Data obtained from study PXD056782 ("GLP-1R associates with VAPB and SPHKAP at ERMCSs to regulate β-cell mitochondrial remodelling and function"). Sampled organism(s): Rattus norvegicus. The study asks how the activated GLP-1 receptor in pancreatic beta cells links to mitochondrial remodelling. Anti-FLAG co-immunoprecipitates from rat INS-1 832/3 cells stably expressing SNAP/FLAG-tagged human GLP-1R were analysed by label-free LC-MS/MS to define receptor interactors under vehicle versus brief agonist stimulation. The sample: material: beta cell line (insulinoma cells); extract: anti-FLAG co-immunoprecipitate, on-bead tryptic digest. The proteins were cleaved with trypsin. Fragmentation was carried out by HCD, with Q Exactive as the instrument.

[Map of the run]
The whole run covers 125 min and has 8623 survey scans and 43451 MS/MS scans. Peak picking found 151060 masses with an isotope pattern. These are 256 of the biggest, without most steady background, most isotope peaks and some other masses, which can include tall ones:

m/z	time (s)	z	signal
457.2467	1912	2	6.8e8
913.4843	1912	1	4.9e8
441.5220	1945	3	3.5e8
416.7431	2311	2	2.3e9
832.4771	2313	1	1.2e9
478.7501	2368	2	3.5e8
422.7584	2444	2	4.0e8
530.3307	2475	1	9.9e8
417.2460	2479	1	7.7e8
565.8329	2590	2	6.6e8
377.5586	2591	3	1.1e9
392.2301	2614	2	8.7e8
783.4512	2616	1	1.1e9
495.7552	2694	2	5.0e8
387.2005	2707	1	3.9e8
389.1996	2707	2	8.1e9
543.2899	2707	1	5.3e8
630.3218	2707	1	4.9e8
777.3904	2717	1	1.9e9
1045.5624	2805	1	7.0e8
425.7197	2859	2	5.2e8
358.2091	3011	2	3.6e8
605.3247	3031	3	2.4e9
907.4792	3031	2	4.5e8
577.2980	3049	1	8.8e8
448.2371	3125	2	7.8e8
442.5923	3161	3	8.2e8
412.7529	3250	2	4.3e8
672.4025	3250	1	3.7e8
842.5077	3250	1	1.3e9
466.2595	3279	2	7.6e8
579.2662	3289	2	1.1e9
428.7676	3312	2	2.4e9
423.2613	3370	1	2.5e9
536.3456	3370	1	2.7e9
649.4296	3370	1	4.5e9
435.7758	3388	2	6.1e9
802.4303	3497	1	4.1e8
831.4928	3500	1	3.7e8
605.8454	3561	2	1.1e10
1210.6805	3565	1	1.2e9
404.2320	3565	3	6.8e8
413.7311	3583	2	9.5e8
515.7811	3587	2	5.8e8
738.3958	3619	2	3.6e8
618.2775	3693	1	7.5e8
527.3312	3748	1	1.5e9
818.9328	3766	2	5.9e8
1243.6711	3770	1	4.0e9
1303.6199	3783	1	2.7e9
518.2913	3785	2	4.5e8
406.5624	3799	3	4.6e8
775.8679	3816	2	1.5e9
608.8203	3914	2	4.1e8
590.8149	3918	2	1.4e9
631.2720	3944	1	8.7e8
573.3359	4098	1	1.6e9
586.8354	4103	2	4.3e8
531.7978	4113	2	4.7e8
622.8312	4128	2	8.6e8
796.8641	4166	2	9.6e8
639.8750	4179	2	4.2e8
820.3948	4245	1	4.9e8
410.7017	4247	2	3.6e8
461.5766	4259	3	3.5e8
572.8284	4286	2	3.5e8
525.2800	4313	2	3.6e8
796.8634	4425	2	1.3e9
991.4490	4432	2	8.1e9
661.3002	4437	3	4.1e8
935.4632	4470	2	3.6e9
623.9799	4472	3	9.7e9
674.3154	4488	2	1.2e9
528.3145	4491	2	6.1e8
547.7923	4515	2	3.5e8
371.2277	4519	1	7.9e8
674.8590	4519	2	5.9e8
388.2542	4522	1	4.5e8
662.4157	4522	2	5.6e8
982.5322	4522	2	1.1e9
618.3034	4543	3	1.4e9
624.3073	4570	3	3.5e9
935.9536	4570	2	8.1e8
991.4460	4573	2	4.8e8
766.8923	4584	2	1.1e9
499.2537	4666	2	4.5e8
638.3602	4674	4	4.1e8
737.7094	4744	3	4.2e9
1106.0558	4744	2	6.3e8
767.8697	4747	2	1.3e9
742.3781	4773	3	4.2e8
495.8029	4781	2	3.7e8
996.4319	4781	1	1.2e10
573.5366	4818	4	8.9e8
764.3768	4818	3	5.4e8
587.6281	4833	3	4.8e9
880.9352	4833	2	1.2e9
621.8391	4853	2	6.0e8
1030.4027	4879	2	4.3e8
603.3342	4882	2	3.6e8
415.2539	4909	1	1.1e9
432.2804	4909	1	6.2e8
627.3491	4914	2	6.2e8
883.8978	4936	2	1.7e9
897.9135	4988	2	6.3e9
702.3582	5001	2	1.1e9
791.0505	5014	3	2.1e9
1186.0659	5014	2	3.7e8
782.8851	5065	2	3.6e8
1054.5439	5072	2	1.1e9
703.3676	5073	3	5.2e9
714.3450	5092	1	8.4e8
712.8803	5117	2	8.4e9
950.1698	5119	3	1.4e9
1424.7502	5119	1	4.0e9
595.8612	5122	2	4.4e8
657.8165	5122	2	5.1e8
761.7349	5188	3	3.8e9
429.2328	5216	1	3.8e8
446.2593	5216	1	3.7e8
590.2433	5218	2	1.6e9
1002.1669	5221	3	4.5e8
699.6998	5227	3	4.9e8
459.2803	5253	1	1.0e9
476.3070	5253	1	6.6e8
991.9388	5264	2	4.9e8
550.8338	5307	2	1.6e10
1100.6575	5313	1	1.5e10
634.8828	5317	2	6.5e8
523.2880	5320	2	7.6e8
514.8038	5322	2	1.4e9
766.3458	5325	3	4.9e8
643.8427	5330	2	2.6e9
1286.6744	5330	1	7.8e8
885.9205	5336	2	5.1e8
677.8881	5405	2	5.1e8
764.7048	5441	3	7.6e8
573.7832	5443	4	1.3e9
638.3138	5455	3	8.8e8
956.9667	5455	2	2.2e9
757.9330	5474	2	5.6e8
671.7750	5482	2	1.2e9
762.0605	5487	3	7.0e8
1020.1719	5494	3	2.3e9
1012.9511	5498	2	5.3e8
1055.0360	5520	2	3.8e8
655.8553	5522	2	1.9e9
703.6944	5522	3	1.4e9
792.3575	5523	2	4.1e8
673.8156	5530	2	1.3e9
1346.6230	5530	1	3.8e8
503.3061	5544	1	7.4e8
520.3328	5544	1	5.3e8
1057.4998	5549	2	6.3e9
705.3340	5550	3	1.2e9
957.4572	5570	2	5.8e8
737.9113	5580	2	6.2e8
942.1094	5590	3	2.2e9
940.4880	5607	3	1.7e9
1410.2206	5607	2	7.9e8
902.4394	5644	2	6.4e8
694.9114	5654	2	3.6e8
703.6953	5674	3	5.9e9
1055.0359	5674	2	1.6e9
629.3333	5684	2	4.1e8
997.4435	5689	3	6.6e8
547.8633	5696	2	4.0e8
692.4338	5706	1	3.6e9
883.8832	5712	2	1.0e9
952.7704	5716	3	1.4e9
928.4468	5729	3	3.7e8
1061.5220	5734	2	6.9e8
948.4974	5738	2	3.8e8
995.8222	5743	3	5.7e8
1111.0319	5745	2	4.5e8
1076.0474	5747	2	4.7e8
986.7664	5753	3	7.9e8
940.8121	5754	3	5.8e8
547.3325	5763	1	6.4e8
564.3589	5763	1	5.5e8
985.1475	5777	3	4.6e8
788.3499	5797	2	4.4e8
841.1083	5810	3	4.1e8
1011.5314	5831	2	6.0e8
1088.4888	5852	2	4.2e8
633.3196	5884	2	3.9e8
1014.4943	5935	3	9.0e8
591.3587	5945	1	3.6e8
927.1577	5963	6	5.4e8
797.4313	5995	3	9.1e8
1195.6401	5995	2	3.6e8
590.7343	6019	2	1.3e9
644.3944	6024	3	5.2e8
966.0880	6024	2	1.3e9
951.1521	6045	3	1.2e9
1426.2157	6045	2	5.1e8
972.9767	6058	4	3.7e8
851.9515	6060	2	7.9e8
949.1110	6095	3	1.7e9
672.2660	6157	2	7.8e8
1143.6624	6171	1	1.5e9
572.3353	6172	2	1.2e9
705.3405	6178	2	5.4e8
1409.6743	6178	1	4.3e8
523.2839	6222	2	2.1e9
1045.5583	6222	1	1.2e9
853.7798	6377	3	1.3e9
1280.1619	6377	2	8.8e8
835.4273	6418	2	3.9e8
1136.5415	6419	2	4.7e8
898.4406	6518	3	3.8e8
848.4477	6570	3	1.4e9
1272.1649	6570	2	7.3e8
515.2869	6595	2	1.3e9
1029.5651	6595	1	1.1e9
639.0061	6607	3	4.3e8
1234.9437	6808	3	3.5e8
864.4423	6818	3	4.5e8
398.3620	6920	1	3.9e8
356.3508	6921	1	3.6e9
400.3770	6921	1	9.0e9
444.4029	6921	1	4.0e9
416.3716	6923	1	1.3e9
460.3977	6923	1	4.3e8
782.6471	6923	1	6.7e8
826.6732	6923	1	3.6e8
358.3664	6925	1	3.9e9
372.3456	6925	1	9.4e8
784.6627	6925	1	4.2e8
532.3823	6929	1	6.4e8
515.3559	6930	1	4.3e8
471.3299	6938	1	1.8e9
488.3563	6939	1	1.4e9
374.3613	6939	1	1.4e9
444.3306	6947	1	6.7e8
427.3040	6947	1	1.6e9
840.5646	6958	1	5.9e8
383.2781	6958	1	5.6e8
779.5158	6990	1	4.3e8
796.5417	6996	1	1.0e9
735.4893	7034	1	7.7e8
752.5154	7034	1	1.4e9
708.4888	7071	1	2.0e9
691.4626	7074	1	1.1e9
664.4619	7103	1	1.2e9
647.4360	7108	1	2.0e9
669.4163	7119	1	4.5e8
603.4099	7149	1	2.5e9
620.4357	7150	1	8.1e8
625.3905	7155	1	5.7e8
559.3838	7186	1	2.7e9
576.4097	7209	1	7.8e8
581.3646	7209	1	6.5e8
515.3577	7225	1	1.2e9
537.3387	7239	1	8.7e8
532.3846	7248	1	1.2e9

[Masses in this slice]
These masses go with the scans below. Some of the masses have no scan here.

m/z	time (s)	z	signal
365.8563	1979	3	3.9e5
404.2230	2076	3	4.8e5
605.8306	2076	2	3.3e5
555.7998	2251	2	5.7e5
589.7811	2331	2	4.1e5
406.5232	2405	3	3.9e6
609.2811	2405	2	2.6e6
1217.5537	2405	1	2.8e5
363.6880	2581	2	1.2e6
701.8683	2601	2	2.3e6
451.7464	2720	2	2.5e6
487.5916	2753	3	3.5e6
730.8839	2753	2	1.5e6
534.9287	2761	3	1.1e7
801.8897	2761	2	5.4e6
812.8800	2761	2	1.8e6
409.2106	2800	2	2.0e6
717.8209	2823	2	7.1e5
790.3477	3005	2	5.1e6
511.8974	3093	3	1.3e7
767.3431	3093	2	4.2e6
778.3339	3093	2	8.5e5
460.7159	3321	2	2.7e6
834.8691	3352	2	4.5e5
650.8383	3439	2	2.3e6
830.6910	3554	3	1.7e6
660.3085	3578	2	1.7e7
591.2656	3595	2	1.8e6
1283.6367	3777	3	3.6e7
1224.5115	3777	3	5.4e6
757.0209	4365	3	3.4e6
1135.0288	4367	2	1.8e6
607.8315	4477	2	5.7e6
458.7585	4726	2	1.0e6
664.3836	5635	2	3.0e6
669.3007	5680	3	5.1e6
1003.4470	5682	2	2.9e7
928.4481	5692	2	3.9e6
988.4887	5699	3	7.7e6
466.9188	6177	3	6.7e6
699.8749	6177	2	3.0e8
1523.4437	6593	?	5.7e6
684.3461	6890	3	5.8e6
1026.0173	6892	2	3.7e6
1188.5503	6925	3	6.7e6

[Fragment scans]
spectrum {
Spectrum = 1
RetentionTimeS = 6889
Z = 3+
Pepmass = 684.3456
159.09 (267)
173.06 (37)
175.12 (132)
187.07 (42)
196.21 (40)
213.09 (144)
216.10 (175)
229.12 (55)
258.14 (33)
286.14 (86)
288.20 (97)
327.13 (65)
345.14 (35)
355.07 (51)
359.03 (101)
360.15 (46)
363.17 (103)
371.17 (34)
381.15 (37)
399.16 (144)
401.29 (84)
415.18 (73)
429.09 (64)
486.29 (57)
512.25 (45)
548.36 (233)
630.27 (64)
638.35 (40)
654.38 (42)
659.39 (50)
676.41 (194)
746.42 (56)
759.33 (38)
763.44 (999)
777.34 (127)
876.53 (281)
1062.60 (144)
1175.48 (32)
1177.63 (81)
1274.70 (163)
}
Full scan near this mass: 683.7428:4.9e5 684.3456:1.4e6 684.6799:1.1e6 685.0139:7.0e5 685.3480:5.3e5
Interpretation: ADVESQFPDWISQFLLR
How sure: 0.99
Competing matches: n/a
Peak labels: y1 = 175.12, y2 = 288.20, y3 = 401.29, y4 = 548.36, y5 = 676.41, y6 = 763.44, y7 = 876.53, y8 = 1062.60, y9 = 1177.63, y10 = 1274.70, b2 = 187.07, b3 = 286.14, b4 = 415.18, b6 = 630.27, b7 = 777.34, y6-NH3 = 746.42, b7-H2O = 759.33, a3 = 258.14, PD internal = 213.09, SQ internal = 216.10, VE internal = 229.12, FPD internal = 360.15, SQF internal = 363.17, PDW internal = 399.16, PDWI internal = 512.25, W immonium = 159.09

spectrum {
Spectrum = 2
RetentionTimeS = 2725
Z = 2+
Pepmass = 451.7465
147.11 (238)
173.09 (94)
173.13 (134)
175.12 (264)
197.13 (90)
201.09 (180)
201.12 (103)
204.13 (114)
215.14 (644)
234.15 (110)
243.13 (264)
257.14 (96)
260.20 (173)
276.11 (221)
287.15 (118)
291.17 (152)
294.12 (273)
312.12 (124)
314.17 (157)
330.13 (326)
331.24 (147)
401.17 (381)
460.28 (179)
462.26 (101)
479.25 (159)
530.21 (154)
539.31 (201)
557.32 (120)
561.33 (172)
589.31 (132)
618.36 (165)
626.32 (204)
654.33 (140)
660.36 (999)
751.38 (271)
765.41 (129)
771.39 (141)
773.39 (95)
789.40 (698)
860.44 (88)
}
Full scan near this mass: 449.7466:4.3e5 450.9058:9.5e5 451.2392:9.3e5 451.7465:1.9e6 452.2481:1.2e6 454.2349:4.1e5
Interpretation: IEAEEAIK
How sure: 0.99
Competing matches: n/a
Peak labels: y1 = 147.11, y2 = 260.20, y3 = 331.24, y4 = 460.28, y5 = 589.31, y6 = 660.36, y7 = 789.40, b2 = 243.13, b3 = 314.17, y7-H2O = 771.39, a2 = 215.14, EA-CO internal = 173.09, EA internal = 201.09, EAE-H2O internal = 312.12, EAE internal = 330.13, AEEA internal = 401.17

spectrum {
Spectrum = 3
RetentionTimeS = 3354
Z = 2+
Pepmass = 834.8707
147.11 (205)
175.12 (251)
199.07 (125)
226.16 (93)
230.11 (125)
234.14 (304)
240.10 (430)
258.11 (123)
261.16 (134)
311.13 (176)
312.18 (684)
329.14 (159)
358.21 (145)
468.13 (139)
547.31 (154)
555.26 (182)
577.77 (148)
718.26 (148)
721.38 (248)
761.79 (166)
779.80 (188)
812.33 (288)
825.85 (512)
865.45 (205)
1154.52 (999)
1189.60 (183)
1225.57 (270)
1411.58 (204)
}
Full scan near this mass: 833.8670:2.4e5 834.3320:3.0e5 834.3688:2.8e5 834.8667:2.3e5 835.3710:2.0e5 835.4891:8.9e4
Interpretation: EQADAPEEMLQDHR
How sure: 0.99
Competing matches: n/a
Peak labels: y1 = 175.12, y2 = 312.18, y4 = 555.26, y9 = 1154.52, y9^2+ = 577.77, y10 = 1225.57, b2 = 258.11, b3 = 329.14, b2-H2O = 240.10, b3-H2O = 311.13, a2 = 230.11

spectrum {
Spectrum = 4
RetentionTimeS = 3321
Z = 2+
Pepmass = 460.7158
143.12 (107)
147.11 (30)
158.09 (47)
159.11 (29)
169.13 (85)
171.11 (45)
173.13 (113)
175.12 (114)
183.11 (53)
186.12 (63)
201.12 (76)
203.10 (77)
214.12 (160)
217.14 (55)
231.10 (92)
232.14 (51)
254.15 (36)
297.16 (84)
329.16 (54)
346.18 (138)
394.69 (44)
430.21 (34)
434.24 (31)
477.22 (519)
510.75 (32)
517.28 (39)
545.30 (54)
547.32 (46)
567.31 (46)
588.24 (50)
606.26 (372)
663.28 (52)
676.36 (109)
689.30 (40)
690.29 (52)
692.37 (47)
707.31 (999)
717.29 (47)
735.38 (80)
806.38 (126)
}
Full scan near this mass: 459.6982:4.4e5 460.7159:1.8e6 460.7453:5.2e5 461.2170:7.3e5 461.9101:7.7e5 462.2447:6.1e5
Interpretation: [Carbamyl]-AVTEMNGR
How sure: 0.85
Competing matches: other, 0.15
Peak labels: y1 = 175.12, y2 = 232.14, y3 = 346.18, y4 = 477.22, y5 = 606.26, y6 = 707.31, y7 = 806.38, b2 = 214.12, y1-NH3 = 158.09, y3-NH3 = 329.16, y6-NH3 = 690.29, y7-H2O^2+ = 394.69, b3-H2O = 297.16, a2 = 186.12, VT-CO internal = 173.13, VT-H2O internal = 183.11, VT internal = 201.12, TE-CO internal = 203.10, TE internal = 231.10

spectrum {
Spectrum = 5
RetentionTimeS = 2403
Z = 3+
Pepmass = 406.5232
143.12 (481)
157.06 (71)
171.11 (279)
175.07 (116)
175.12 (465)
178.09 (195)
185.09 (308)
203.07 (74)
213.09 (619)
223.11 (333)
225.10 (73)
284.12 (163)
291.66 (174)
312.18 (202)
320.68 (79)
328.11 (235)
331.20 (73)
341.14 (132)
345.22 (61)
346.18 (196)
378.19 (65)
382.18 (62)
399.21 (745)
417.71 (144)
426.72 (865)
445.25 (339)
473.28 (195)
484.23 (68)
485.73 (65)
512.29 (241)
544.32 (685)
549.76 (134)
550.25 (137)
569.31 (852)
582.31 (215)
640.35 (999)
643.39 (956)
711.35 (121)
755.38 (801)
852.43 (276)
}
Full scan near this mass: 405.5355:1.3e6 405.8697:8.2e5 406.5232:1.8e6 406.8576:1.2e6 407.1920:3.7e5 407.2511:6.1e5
Interpretation: YSDPDAGLSHR
How sure: 0.99
Competing matches: n/a
Peak labels: y1 = 175.12, y2 = 312.18, y3 = 399.21, y4 = 512.29, y5 = 569.31, y6 = 640.35, y6^2+ = 320.68, y7 = 755.38, y7^2+ = 378.19, y8 = 852.43, y8^2+ = 426.72, y9^2+ = 484.23, y3-NH3 = 382.18, y8-H2O^2+ = 417.71, a2 = 223.11, GL-CO internal = 143.12, GL internal = 171.11, SD-CO internal = 175.07, DP-CO internal = 185.09, SD internal = 203.07, DP internal = 213.09, SH internal = 225.10, PDA internal = 284.12, DPD internal = 328.11, PDAG internal = 341.14
Likely interfering peptide: VQEFEHVNGR, charge 3, m/z 405.54; its peaks: y3 = 346.18, y4 = 445.25, y5 = 582.31, y6 = 711.35

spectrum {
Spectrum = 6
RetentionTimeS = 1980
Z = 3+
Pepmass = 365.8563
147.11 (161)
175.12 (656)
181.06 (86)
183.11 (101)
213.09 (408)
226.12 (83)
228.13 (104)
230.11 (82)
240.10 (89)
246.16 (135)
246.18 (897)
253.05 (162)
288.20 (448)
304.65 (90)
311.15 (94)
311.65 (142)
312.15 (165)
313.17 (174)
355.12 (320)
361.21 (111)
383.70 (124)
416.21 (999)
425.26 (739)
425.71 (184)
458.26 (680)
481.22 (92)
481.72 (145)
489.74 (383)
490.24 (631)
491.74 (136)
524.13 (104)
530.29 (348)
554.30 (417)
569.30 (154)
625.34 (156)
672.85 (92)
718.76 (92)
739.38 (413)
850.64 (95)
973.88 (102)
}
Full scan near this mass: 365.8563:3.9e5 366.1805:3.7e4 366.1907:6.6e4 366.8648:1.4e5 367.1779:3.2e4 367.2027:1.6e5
Interpretation: VQENAEHIR
How sure: 0.99
Competing matches: n/a
Peak labels: y1 = 175.12, y2 = 288.20, y3 = 425.26, y4 = 554.30, y5 = 625.34, y5^2+ = 313.17, y6 = 739.38, b2 = 228.13, y7-H2O^2+ = 425.71, y8-H2O^2+ = 489.74, y8-NH3^2+ = 490.24

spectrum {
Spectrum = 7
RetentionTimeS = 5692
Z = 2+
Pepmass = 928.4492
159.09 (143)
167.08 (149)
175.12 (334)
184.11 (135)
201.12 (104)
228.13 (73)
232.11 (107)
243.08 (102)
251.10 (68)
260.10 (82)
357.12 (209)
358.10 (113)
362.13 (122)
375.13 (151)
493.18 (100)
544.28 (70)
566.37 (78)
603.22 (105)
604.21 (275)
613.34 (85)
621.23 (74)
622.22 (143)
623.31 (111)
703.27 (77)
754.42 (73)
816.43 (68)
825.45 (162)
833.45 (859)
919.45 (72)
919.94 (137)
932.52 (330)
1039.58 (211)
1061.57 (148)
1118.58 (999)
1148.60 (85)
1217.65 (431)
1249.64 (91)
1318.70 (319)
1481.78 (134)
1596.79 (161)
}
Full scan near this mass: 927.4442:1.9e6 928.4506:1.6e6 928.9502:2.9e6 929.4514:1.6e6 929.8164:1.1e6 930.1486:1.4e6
Interpretation: QMDYTVGEVPISFVDR
How sure: 0.99
Competing matches: n/a
Peak labels: y1 = 175.12, y5 = 623.31, y7 = 833.45, y8 = 932.52, y9 = 1061.57, y10 = 1118.58, y11 = 1217.65, y12 = 1318.70, y13 = 1481.78, y14 = 1596.79, b2 = 260.10, b3 = 375.13, y7-NH3 = 816.43, b2-NH3 = 243.08, b3-H2O = 357.12, b3-NH3 = 358.10, b5-NH3 = 622.22, a2 = 232.11, prec-H2O^2+ = 919.45, prec-NH3^2+ = 919.94, TV internal = 201.12

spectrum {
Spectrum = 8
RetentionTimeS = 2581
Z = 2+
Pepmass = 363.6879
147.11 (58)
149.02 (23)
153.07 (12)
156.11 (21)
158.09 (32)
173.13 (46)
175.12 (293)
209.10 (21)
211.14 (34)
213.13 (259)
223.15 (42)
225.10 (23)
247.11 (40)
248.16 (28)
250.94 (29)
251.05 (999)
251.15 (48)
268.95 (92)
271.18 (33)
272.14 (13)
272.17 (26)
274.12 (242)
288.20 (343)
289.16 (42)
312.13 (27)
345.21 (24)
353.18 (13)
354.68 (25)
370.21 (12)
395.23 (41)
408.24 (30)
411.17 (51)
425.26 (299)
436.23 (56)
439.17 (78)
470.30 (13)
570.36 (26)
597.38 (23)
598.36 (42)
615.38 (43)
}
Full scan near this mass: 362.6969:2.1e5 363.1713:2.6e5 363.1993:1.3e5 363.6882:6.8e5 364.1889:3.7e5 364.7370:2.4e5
Interpretation: unknown

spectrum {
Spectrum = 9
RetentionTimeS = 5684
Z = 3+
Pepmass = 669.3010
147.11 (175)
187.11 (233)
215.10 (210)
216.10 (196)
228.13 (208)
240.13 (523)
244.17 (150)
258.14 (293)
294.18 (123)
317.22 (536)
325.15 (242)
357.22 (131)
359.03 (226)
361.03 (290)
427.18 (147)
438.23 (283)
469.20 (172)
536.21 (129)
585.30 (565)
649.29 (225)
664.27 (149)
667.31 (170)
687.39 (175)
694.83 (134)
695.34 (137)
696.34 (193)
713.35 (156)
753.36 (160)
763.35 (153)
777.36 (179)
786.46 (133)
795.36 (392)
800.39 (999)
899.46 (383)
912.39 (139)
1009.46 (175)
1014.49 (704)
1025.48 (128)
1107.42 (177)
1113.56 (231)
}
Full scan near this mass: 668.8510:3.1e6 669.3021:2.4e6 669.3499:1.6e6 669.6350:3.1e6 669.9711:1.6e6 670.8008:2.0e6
Interpretation: LGGDGS[Phospho]PTQVDVSQFGSFK
How sure: 0.90
Competing matches: n/a
Peak labels: y1 = 147.11, y2 = 294.18, y4 = 438.23, y5 = 585.30, y6 = 713.35, y7 = 800.39, y8 = 899.46, y9 = 1014.49, y10 = 1113.56, b3 = 228.13, b11 = 1107.42, y6-NH3 = 696.34, b4-H2O = 325.15, b6-H3PO4 = 469.20, b8-H3PO4 = 667.31, b9-H3PO4 = 795.36, b11-H3PO4 = 1009.46, VS internal = 187.11, VD internal = 215.10, SQ internal = 216.10

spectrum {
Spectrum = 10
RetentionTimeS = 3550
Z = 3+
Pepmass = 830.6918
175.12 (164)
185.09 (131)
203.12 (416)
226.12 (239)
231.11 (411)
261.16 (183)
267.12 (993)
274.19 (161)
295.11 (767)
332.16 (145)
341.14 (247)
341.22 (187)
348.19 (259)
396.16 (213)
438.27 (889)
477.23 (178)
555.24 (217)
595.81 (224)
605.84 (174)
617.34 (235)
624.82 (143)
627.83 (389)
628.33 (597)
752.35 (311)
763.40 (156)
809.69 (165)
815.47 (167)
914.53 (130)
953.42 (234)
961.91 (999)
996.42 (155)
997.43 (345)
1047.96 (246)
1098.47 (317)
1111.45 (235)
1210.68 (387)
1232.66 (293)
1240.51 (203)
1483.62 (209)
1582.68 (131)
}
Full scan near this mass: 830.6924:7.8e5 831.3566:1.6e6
Interpretation: M[Oxidation]FTTAPENVDKEDEDFQESNK
How sure: 0.99
Competing matches: n/a
Peak labels: y2 = 261.16, y3 = 348.19, y4 = 477.23, y6 = 752.35, y8 = 996.42, y9 = 1111.45, y10 = 1240.51, y12 = 1483.62, y13 = 1582.68, y16^2+ = 961.91, y17^2+ = 997.43, y18^2+ = 1047.96, y19^2+ = 1098.47, b2 = 295.11, b3 = 396.16, y16-NH3^2+ = 953.42, b2-CH4SO = 231.11, b3-CH4SO = 332.16, a2 = 267.12, PEN internal = 341.14, PENVD internal = 555.24

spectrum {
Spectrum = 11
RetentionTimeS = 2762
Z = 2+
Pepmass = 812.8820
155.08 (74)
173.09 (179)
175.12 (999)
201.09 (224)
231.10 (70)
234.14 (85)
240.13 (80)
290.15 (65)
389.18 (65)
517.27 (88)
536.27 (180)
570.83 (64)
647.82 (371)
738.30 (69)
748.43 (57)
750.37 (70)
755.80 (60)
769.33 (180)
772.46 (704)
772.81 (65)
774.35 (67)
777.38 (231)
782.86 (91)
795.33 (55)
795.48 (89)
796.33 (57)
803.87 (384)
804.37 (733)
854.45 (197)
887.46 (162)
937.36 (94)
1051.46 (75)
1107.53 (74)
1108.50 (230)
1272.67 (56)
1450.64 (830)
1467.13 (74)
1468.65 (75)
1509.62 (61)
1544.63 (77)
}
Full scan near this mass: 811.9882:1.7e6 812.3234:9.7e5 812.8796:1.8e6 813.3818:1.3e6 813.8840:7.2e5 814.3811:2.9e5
Interpretation: SNEKQELQELNDR and a sodium ion in place of a proton (+21.982 Da), position not fixed by the fragments
How sure: 0.35
Competing matches: other, 0.65
Peak labels: y1 = 175.12, y2 = 290.15, y4 = 517.27, y7 = 887.46, y10 = 1272.67, b6 = 738.30, b9 = 1108.50, b12 = 1450.64, prec-H2O^2+ = 803.87, prec-NH3^2+ = 804.37

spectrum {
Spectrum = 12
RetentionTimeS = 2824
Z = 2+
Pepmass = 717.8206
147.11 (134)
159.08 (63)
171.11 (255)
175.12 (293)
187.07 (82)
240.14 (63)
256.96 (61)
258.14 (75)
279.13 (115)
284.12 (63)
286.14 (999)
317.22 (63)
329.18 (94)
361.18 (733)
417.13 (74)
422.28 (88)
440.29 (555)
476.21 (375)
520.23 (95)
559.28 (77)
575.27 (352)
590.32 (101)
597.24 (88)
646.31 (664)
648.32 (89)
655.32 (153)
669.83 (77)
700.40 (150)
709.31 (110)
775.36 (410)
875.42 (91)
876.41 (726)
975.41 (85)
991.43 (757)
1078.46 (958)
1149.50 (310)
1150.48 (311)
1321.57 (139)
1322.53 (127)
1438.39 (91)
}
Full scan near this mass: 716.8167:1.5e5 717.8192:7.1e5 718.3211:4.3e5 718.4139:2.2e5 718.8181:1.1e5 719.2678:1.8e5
Interpretation: LGDASDTEAVDGER
How sure: 0.99
Competing matches: n/a
Peak labels: y1 = 175.12, y3 = 361.18, y4 = 476.21, y5 = 575.27, y6 = 646.31, y7 = 775.36, y8 = 876.41, y9 = 991.43, y10 = 1078.46, y11 = 1149.50, b2 = 171.11, b3 = 286.14, a3 = 258.14, prec-NH3^2+ = 709.31, AS internal = 159.08, DA internal = 187.07

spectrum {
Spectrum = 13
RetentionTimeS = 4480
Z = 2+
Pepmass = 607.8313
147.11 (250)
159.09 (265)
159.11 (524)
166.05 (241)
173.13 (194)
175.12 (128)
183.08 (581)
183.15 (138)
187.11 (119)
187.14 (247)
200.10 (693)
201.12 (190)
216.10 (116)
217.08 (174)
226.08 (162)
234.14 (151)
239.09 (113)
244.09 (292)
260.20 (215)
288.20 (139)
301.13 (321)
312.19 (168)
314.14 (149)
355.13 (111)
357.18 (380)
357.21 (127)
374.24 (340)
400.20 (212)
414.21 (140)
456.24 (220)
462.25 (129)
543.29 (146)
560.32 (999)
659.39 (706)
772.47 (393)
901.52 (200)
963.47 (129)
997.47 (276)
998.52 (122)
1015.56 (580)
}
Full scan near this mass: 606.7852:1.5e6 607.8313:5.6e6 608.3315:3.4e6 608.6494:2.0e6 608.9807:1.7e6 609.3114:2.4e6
Interpretation: AQNELVWNIK
How sure: 0.99
Competing matches: n/a
Peak labels: y1 = 147.11, y2 = 260.20, y3 = 374.24, y4 = 560.32, y5 = 659.39, y6 = 772.47, y7 = 901.52, y8 = 1015.56, b2 = 200.10, b3 = 314.14, y3-NH3 = 357.21, y4-NH3 = 543.29, y8-NH3 = 998.52, b2-NH3 = 183.08, NE-CO internal = 216.10, NE-H2O internal = 226.08, NE internal = 244.09, WN internal = 301.13, NEL internal = 357.18, VWN internal = 400.20, WNI internal = 414.21, NELV internal = 456.24, W immonium = 159.09

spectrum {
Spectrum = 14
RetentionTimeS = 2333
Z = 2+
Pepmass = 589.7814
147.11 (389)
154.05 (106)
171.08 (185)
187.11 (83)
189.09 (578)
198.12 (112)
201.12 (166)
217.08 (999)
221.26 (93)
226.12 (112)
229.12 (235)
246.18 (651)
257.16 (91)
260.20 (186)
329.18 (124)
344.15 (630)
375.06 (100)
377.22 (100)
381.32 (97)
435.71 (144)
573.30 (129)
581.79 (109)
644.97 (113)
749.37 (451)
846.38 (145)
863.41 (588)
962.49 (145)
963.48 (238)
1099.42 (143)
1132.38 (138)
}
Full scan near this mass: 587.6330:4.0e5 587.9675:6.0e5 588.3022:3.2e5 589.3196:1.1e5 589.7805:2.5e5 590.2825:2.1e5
Interpretation: SEVNGTSEDIK
How sure: 0.99
Competing matches: n/a
Peak labels: y1 = 147.11, y2 = 260.20, y7 = 749.37, y8 = 863.41, y9 = 962.49, b2 = 217.08, y8-NH3 = 846.38, a2 = 189.09, EV-CO internal = 201.12, EV internal = 229.12

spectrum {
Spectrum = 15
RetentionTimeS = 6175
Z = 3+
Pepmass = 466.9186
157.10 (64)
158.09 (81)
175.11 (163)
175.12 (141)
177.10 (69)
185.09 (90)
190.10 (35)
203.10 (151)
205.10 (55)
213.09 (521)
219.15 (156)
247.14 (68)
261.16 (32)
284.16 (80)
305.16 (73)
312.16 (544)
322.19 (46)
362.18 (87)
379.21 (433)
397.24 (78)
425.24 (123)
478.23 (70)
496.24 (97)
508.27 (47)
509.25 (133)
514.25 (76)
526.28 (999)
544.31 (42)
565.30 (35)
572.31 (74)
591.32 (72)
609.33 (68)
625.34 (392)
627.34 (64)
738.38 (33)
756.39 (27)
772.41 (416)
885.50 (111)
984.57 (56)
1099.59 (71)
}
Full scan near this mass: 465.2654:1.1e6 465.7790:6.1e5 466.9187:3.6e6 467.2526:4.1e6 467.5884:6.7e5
Interpretation: TTPDVIFVFGFR
How sure: 0.99
Competing matches: n/a
Peak labels: y1 = 175.12, y2 = 322.19, y3 = 379.21, y4 = 526.28, y5 = 625.34, y6 = 772.41, y7 = 885.50, y8 = 984.57, y9 = 1099.59, b2 = 203.10, b5 = 514.25, b6 = 627.34, y1-NH3 = 158.09, y2-NH3 = 305.16, y3-NH3 = 362.18, y4-NH3 = 509.25, b2-H2O = 185.09, b5-H2O = 496.24, b6-H2O = 609.33, b7-H2O = 756.39, a2 = 175.11, FG-CO internal = 177.10, FG internal = 205.10, PD internal = 213.09, FV-CO internal = 219.15, FV internal = 247.14, IF internal = 261.16, PDV internal = 312.16, PDVI internal = 425.24, PDVIF internal = 572.31

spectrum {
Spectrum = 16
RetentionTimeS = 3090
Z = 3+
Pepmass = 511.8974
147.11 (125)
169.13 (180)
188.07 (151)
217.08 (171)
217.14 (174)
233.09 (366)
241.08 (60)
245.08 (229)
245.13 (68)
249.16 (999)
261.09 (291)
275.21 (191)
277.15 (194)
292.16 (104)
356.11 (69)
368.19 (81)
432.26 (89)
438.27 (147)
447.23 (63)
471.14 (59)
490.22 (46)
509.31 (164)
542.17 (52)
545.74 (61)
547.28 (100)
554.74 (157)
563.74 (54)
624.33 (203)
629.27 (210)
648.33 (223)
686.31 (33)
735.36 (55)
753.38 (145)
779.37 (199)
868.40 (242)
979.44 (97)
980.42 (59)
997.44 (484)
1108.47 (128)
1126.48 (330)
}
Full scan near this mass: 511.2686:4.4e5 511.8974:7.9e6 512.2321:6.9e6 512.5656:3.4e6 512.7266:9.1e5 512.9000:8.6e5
Interpretation: YLMEEDEDAYKK
How sure: 0.99
Competing matches: n/a
Peak labels: y1 = 147.11, y2 = 275.21, y3 = 438.27, y4 = 509.31, y5 = 624.33, y6 = 753.38, y7 = 868.40, y8 = 997.44, y9 = 1126.48, y9^2+ = 563.74, y10^2+ = 629.27, b2 = 277.15, y6-H2O = 735.36, y6-H2O^2+ = 368.19, y8-H2O = 979.44, y8-NH3 = 980.42, y8-H2O^2+ = 490.22, y9-H2O = 1108.47, y9-H2O^2+ = 554.74, a2 = 249.16, ED-CO internal = 217.08, LM-CO internal = 217.14, ME-CO internal = 233.09, ED internal = 245.08, LM internal = 245.13, ME internal = 261.09, YK internal = 292.16

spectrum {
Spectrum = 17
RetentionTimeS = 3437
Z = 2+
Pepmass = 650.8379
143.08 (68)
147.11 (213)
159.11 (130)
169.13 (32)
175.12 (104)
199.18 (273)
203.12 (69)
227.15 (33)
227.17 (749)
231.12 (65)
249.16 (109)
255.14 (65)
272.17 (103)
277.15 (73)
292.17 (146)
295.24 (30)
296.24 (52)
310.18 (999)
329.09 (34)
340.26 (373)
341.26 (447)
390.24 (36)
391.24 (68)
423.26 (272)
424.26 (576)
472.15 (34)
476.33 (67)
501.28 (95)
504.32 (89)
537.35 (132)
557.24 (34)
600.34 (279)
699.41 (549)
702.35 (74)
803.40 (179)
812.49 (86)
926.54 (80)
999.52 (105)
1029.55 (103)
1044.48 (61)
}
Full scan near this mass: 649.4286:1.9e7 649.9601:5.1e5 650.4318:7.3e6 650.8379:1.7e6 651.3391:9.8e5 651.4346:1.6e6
Interpretation: AAECNIVVTQPR
How sure: 0.99
Competing matches: n/a
Peak labels: y1 = 175.12, y2 = 272.17, y4 = 501.28, y5 = 600.34, y6 = 699.41, y7 = 812.49, y8 = 926.54, y9 = 1029.55, b2 = 143.08, y2-NH3 = 255.14, b5-NH3 = 472.15

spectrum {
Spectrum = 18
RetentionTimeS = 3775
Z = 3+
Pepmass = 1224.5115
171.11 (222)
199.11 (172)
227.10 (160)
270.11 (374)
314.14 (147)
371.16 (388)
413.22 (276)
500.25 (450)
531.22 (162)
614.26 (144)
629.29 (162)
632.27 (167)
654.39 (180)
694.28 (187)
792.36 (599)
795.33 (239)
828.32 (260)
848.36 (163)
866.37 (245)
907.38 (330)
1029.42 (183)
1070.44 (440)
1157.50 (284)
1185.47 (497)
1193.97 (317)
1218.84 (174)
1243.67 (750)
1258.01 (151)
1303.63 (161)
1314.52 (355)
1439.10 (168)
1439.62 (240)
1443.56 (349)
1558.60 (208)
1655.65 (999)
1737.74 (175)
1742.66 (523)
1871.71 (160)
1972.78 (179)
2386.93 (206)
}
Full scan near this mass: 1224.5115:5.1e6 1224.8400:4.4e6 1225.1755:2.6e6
Interpretation: TPGDFNYAYQKPESTTESPDEEDYDYESHEK
How sure: 0.99
Competing matches: n/a
Peak labels: y3 = 413.22, y4 = 500.25, y5 = 629.29, y6 = 792.36, y7 = 907.38, y8 = 1070.44, y9 = 1185.47, y10 = 1314.52, y11 = 1443.56, y12 = 1558.60, y13 = 1655.65, y13^2+ = 828.32, y14 = 1742.66, y15 = 1871.71, y16 = 1972.78, y20 = 2386.93, y20^2+ = 1193.97, y21^2+ = 1258.01, y24^2+ = 1439.10, b2 = 199.11, b4 = 371.16, b6 = 632.27, b7 = 795.33, b8 = 866.37, b9 = 1029.42, b10 = 1157.50, b6-H2O = 614.26, b8-H2O = 848.36, a2 = 171.11, prec-NH3^3+ = 1218.84, PE internal = 227.10, PGD internal = 270.11, PES internal = 314.14, PGDFN internal = 531.22, PGDFNY internal = 694.28

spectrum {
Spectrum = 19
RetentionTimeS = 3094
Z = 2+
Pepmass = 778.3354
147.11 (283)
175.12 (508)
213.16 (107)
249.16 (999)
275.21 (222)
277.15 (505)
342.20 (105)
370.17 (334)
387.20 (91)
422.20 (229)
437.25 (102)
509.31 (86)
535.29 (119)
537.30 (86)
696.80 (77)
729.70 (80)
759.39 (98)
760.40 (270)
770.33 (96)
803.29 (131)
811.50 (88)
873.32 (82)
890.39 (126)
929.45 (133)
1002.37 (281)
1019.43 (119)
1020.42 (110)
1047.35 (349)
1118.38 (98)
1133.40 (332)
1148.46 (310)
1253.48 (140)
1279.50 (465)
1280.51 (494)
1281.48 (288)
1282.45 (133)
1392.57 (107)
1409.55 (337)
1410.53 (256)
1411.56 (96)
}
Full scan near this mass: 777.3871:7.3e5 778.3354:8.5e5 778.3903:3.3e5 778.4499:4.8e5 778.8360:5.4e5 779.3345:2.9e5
Against scan 16, this peptide measures about 21.99 Da heavier. Shared peaks include scan 16's b2, y1, y2 and y4. Shifted by that mass: that scan's y7 to 890.39, y8 to 1019.43, y9 to 1148.46.
Interpretation: YLMEEDEDAYKK with a sodium ion in place of a proton (+21.982 Da) (unlocalised)
How sure: 0.90
Competing matches: n/a
Peak labels: y1 = 147.11, y2 = 275.21, y4 = 509.31, y7 = 890.39, y8 = 1019.43, y9 = 1148.46, y10 = 1279.50, y11^2+ = 696.80, b2 = 277.15, b6 = 803.29, b8 = 1047.35, b9 = 1118.38, b10 = 1281.48, b11 = 1409.55, a2 = 249.16, y10 isotope = 1280.51

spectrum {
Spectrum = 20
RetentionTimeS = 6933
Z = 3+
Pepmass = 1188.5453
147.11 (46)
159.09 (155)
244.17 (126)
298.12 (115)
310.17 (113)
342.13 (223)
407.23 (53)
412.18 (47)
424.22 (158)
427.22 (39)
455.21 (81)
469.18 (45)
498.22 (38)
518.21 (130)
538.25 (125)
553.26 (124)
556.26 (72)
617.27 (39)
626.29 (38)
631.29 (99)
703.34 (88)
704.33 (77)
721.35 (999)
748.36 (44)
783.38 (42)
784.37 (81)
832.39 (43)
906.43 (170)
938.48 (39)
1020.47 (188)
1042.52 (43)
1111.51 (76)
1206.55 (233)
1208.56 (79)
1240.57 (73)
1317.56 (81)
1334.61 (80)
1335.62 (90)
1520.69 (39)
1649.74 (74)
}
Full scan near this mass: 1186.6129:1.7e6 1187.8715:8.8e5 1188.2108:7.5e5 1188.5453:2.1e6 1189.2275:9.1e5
Interpretation: VSLTCMITDFFPEDITVEWQWNGQPAENYK at M+2
How sure: 0.90
Competing matches: n/a
Peak labels: y1 = 147.11, y2 = 310.17, y3 = 424.22, y4 = 553.26, y6 = 721.35, y8 = 906.43, y9 = 1020.47, y10 = 1206.55, y11 = 1334.61, y12 = 1520.69, y13 = 1649.74, b7 = 748.36, b10 = 1111.51, y6-H2O = 703.34, y6-NH3 = 704.33, b6-H2O = 617.27, b11-H2O = 1240.57, PED internal = 342.13, PAEN internal = 412.18, PEDI internal = 455.21, PEDIT internal = 556.26, W immonium = 159.09, y11 isotope = 1335.62

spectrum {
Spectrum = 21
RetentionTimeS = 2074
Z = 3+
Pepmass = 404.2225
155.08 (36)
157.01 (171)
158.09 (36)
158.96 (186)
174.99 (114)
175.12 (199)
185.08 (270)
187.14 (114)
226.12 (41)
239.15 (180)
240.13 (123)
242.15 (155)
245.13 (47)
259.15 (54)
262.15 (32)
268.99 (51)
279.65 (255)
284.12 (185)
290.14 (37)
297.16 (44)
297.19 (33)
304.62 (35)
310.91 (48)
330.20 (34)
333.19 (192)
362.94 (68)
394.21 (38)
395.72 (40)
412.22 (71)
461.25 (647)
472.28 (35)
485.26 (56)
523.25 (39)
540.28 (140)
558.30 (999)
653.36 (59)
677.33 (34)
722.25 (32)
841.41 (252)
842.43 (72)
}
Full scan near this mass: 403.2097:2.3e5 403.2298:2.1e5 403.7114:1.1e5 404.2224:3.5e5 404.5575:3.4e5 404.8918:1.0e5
Interpretation: LQKPADPGAASR
How sure: 0.99
Competing matches: n/a
Peak labels: y1 = 175.12, y2 = 262.15, y3 = 333.19, y5 = 461.25, y6 = 558.30, y6^2+ = 279.65, y9 = 841.41, y10^2+ = 485.26, b2 = 242.15, b6 = 653.36, y1-NH3 = 158.09, y2-NH3 = 245.13, PG internal = 155.08, PGA internal = 226.12, PAD internal = 284.12, PGAA internal = 297.16, KPA internal = 297.19, KPAD internal = 412.22

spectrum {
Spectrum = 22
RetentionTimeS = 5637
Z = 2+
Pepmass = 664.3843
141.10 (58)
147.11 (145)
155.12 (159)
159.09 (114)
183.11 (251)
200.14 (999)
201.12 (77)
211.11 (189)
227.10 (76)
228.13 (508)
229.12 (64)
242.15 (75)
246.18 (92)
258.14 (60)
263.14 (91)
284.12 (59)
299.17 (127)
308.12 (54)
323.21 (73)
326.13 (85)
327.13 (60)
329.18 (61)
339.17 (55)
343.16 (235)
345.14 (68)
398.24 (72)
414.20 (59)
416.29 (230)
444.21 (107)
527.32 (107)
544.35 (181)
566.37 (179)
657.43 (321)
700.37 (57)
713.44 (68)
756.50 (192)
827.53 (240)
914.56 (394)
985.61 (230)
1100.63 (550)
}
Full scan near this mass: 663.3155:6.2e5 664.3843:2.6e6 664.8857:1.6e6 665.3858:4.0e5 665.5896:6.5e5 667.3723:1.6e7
Interpretation: NLDASAVIQGLVK
How sure: 0.99
Competing matches: n/a
Peak labels: y1 = 147.11, y2 = 246.18, y4 = 416.29, y5 = 544.35, y6 = 657.43, y7 = 756.50, y8 = 827.53, y9 = 914.56, y10 = 985.61, y11 = 1100.63, b2 = 228.13, b3 = 343.16, b4 = 414.20, y5-NH3 = 527.32, b2-NH3 = 211.11, b3-NH3 = 326.13, a2 = 200.14, LD-CO internal = 201.12, LD internal = 229.12, IQ internal = 242.15, SAV internal = 258.14, IQG internal = 299.17, ASAV internal = 329.18, DASA internal = 345.14, VIQG internal = 398.24

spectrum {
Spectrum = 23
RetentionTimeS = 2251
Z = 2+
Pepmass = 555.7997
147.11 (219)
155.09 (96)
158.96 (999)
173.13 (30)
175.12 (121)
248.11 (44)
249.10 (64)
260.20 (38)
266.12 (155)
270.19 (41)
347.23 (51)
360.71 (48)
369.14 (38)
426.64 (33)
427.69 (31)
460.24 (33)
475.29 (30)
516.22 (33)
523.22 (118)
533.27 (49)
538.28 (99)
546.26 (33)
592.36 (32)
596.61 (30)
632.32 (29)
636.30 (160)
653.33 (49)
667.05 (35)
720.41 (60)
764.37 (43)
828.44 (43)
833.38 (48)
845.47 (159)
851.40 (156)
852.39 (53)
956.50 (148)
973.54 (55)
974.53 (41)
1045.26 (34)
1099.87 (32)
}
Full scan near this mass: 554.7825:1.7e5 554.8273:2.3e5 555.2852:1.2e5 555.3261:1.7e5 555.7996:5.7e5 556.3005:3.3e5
Interpretation: HQQELQSLK
How sure: 0.99
Competing matches: n/a
Peak labels: y1 = 147.11, y2 = 260.20, y3 = 347.23, y4 = 475.29, y7 = 845.47, y8 = 973.54, b2 = 266.12, b4 = 523.22, b5 = 636.30, b6 = 764.37, b7 = 851.40, y7-NH3 = 828.44, y8-NH3 = 956.50, b2-H2O = 248.11, b2-NH3 = 249.10, b7-H2O = 833.38

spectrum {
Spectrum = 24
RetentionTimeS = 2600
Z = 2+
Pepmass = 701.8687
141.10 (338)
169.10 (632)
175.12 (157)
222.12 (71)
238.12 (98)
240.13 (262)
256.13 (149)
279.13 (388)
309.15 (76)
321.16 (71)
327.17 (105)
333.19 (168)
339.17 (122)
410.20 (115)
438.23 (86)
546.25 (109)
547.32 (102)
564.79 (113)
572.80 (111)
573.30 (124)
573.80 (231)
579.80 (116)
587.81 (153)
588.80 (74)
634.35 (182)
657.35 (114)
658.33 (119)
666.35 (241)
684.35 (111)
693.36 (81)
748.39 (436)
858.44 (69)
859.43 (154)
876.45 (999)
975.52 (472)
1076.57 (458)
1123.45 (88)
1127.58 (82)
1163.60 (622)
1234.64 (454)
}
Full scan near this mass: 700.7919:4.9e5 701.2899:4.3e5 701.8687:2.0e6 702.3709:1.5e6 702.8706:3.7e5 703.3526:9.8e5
Interpretation: APASTVQNSTISAR
How sure: 0.99
Competing matches: n/a
Peak labels: y1 = 175.12, y3 = 333.19, y5 = 547.32, y6 = 634.35, y7 = 748.39, y8 = 876.45, y9 = 975.52, y10 = 1076.57, y11 = 1163.60, y12 = 1234.64, y13^2+ = 666.35, b2 = 169.10, b3 = 240.13, b4 = 327.17, y8-H2O = 858.44, y8-NH3 = 859.43, y11-H2O^2+ = 573.30, b3-H2O = 222.12, b4-H2O = 309.15, b5-H2O = 410.20, a2 = 141.10, prec-NH3^2+ = 693.36, PAS-H2O internal = 238.12, PAS internal = 256.13

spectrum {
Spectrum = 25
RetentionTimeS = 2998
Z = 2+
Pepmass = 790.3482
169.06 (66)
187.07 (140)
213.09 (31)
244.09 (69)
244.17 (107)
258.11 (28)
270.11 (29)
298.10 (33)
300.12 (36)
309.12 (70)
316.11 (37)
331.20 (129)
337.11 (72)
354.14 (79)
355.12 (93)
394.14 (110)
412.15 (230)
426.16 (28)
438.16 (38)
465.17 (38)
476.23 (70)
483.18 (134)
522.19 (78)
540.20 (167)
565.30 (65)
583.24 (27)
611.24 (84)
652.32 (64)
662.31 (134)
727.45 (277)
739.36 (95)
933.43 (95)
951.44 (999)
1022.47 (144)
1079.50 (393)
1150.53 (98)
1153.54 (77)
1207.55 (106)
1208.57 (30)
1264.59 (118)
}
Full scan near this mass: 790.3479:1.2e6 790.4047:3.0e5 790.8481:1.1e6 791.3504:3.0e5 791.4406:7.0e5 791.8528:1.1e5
Interpretation: EGEGGAGAPDSSSFSPK
How sure: 0.99
Competing matches: n/a
Peak labels: y2 = 244.17, y3 = 331.20, y5 = 565.30, y6 = 652.32, y7 = 739.36, y9 = 951.44, y9^2+ = 476.23, y10 = 1022.47, y11 = 1079.50, y12 = 1150.53, y13 = 1207.55, y14 = 1264.59, b2 = 187.07, b3 = 316.11, y9-H2O = 933.43, b2-H2O = 169.06, b3-H2O = 298.10, b4-H2O = 355.12, b5-H2O = 412.15, b6-H2O = 483.18, b7-H2O = 540.20, b8-H2O = 611.24, PD internal = 213.09, GEG internal = 244.09, PDS internal = 300.12

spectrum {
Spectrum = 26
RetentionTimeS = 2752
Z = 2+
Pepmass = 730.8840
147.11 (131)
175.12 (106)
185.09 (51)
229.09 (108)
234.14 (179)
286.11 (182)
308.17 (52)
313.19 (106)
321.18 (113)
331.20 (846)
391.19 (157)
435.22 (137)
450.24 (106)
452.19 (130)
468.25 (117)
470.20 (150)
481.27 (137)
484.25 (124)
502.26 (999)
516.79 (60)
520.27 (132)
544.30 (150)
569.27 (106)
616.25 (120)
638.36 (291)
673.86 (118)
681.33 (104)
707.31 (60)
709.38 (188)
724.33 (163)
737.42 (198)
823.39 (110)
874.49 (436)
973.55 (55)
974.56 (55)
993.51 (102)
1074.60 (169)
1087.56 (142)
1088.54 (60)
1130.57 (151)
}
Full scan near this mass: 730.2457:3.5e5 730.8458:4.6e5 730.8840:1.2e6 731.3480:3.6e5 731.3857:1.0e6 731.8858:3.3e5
Interpretation: [Carbamyl]-ANGTTVHVGIHPSK
How sure: 0.90
Competing matches: n/a
Peak labels: y1 = 147.11, y2 = 234.14, y3 = 331.20, y4 = 468.25, y6 = 638.36, y7 = 737.42, y8 = 874.49, y9 = 973.55, y10 = 1074.60, y13^2+ = 673.86, b2 = 229.09, b3 = 286.11, b7 = 724.33, b8 = 823.39, b10 = 993.51, b11 = 1130.57, y3-H2O = 313.19, y4-H2O = 450.24, b5-H2O = 470.20, b6-H2O = 569.27, b7-NH3 = 707.31, PS internal = 185.09, GIH internal = 308.17, y9 isotope = 974.56

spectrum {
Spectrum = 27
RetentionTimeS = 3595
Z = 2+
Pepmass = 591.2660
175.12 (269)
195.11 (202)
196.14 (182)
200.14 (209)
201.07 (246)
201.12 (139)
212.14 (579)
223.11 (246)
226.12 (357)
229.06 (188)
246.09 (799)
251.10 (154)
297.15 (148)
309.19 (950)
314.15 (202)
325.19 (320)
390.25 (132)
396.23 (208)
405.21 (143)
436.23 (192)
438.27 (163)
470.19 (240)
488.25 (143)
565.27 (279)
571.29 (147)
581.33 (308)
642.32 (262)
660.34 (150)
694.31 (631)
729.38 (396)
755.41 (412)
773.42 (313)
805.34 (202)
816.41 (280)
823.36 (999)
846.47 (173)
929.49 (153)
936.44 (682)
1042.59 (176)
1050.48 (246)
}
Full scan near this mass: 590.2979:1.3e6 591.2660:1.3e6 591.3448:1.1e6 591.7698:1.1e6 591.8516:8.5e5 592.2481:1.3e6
Interpretation: MNIEEENFR
How sure: 0.99
Competing matches: n/a
Peak labels: y1 = 175.12, y3 = 436.23, y4 = 565.27, y5 = 694.31, y6 = 823.36, y7 = 936.44, y8 = 1050.48, b2 = 246.09, y6-H2O = 805.34, b2-NH3 = 229.06

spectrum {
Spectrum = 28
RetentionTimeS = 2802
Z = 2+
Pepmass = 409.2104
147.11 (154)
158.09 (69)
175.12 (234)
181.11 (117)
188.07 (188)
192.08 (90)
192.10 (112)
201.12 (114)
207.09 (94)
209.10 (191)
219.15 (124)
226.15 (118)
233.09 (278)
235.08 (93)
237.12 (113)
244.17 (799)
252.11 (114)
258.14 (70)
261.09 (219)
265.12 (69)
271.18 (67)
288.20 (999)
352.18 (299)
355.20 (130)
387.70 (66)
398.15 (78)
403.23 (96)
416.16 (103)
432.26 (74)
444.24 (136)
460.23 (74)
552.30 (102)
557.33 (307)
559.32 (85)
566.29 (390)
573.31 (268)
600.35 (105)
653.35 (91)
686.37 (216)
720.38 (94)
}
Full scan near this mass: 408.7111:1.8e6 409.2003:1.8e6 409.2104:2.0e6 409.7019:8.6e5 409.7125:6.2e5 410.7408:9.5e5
Interpretation: MEIAEPK
How sure: 0.99
Competing matches: n/a
Peak labels: y1 = 147.11, y2 = 244.17, y4 = 444.24, y5 = 557.33, y6 = 686.37, b2 = 261.09, y2-H2O = 226.15, y3-H2O = 355.20, a2 = 233.09

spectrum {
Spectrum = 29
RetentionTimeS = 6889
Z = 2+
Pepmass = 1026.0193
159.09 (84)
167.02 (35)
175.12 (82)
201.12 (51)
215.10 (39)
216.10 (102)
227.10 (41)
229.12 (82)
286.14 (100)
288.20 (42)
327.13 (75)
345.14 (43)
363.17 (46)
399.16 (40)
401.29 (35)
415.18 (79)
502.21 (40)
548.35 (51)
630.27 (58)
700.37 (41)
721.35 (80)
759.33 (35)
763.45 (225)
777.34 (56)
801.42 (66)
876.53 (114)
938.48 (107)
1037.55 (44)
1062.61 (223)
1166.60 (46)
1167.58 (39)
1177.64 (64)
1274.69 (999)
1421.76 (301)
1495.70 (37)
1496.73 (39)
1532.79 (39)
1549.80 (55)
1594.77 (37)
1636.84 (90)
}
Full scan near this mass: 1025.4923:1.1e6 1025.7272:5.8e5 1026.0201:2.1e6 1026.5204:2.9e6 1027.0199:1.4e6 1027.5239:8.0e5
The same neutral mass as scan 1, in a different charge state and at about the same time. Shared peaks include scan 1's y2, y3, y4, y6, y7, y8, y9 and y10.
Interpretation: ADVESQFPDWISQFLLR
How sure: 0.99
Competing matches: n/a
Peak labels: y1 = 175.12, y2 = 288.20, y3 = 401.29, y4 = 548.35, y6 = 763.45, y7 = 876.53, y8 = 1062.61, y9 = 1177.64, y10 = 1274.69, y11 = 1421.76, y12 = 1549.80, y13 = 1636.84, b3 = 286.14, b4 = 415.18, b5 = 502.21, b6 = 630.27, b7 = 777.34, y12-NH3 = 1532.79, b7-H2O = 759.33, IS internal = 201.12, DV internal = 215.10, SQ internal = 216.10, VE internal = 229.12, SQF internal = 363.17, PDW internal = 399.16, W immonium = 159.09

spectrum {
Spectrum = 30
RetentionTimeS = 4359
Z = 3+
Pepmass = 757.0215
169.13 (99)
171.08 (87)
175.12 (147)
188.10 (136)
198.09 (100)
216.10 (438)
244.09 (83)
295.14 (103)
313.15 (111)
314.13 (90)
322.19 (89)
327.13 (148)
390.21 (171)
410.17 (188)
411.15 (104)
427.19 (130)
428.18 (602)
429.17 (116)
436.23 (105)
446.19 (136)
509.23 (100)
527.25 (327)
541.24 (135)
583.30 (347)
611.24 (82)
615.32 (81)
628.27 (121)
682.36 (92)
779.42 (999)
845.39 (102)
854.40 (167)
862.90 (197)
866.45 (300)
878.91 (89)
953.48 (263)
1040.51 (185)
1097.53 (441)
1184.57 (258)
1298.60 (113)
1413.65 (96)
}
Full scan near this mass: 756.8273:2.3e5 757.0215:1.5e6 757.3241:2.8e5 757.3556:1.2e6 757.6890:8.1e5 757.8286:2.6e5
Interpretation: NTETVPSQNNSGSSSPVFNFR
How sure: 0.99
Competing matches: n/a
Peak labels: y1 = 175.12, y2 = 322.19, y3 = 436.23, y4 = 583.30, y5 = 682.36, y6 = 779.42, y6^2+ = 390.21, y7 = 866.45, y8 = 953.48, y9 = 1040.51, y10 = 1097.53, y11 = 1184.57, y12 = 1298.60, y16^2+ = 862.90, b2 = 216.10, b4 = 446.19, y16-NH3^2+ = 854.40, b2-H2O = 198.09, b3-H2O = 327.13, b4-H2O = 428.18, b5-H2O = 527.25, a2 = 188.10, PSQ-H2O internal = 295.14, PSQ internal = 313.15, PSQN internal = 427.19, PSQNN internal = 541.24, PSQNNS internal = 628.27

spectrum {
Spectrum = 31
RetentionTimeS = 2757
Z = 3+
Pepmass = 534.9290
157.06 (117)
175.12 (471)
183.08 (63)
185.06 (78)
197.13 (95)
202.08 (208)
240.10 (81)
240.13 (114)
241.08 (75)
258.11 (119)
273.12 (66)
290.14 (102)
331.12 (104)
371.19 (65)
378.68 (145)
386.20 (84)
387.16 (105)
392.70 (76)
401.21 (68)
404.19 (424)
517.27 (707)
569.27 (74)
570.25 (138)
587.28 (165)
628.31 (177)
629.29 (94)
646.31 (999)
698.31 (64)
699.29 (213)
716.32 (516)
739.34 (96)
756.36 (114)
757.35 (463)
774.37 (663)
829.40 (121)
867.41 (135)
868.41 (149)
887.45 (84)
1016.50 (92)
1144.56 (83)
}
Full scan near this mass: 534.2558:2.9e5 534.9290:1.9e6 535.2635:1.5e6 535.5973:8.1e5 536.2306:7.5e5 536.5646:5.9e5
Interpretation: SNEKQELQELNDR
How sure: 0.99
Competing matches: n/a
Peak labels: y1 = 175.12, y2 = 290.14, y3 = 404.19, y4 = 517.27, y5 = 646.31, y6 = 774.37, y7 = 887.45, y8 = 1016.50, y9 = 1144.56, b2 = 202.08, b3 = 331.12, b5 = 587.28, b6 = 716.32, b7 = 829.40, y2-NH3 = 273.12, y3-NH3 = 387.16, y5-H2O = 628.31, y5-NH3 = 629.29, y6-H2O = 756.36, y6-NH3 = 757.35, y6-H2O^2+ = 378.68, b2-NH3 = 185.06, b5-NH3 = 570.25, b6-H2O = 698.31, b6-NH3 = 699.29, QE-H2O internal = 240.10, QE internal = 258.11, QEL internal = 371.19, EKQ internal = 386.20

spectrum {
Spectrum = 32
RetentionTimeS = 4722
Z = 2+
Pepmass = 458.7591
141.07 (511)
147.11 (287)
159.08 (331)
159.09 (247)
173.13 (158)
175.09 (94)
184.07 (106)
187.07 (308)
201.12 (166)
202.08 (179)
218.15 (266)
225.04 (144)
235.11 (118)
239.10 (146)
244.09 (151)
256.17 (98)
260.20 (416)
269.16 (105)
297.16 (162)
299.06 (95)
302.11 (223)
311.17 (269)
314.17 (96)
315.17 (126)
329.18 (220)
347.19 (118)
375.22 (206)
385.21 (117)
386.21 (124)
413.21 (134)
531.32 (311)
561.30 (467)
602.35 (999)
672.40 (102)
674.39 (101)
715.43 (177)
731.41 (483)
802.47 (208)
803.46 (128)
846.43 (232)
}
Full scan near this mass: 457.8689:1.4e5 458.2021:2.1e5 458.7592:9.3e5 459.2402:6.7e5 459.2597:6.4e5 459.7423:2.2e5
Interpretation: [Carbamyl]-ASIAALEAK
How sure: 0.90
Competing matches: n/a
Peak labels: y1 = 147.11, y2 = 218.15, y3 = 347.19, y5 = 531.32, y6 = 602.35, y7 = 715.43, y8 = 802.47, b2 = 202.08, b3 = 315.17, b4 = 386.21, y2-NH3 = 201.12, y3-H2O = 329.18, b2-H2O = 184.07, b3-H2O = 297.16, IAA internal = 256.17, ALE internal = 314.17, AALE internal = 385.21

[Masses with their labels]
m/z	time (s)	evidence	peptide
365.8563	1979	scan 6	VQENAEHIR
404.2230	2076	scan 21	LQKPADPGAASR
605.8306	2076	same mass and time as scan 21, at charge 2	LQKPADPGAASR
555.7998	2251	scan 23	HQQELQSLK
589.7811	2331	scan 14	SEVNGTSEDIK
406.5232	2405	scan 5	YSDPDAGLSHR
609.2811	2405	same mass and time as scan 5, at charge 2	YSDPDAGLSHR
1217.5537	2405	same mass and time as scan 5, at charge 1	YSDPDAGLSHR
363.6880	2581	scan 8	unknown
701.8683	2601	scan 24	APASTVQNSTISAR
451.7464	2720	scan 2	IEAEEAIK
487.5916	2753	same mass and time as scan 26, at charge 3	[Carbamyl]-ANGTTVHVGIHPSK
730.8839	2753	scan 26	[Carbamyl]-ANGTTVHVGIHPSK
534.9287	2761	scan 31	SNEKQELQELNDR
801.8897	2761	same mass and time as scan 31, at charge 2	SNEKQELQELNDR
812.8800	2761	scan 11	SNEKQELQELNDR and a sodium ion in place of a proton (+21.982 Da), position not fixed by the fragments (only a guess)
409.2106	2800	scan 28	MEIAEPK
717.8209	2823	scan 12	LGDASDTEAVDGER
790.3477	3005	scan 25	EGEGGAGAPDSSSFSPK
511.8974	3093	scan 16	YLMEEDEDAYKK
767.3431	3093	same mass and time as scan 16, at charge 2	YLMEEDEDAYKK
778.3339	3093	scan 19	YLMEEDEDAYKK with a sodium ion in place of a proton (+21.982 Da); the site is not settled
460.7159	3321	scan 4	[Carbamyl]-AVTEMNGR
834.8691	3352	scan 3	EQADAPEEMLQDHR
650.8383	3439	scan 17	AAECNIVVTQPR
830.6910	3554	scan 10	M[Oxidation]FTTAPENVDKEDEDFQESNK
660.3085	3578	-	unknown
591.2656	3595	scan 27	MNIEEENFR
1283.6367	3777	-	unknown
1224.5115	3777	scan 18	TPGDFNYAYQKPESTTESPDEEDYDYESHEK
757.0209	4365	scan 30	NTETVPSQNNSGSSSPVFNFR
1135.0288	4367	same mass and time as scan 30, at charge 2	NTETVPSQNNSGSSSPVFNFR
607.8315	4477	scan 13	AQNELVWNIK
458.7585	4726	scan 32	[Carbamyl]-ASIAALEAK
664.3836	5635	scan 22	NLDASAVIQGLVK
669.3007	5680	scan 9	LGGDGS[Phospho]PTQVDVSQFGSFK
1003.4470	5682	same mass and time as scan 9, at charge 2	LGGDGS[Phospho]PTQVDVSQFGSFK
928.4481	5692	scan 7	QMDYTVGEVPISFVDR
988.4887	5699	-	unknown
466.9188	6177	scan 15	TTPDVIFVFGFR
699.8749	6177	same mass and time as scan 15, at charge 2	TTPDVIFVFGFR
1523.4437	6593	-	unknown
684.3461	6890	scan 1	ADVESQFPDWISQFLLR
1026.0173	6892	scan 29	ADVESQFPDWISQFLLR
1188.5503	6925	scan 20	VSLTCMITDFFPEDITVEWQWNGQPAENYK at M+2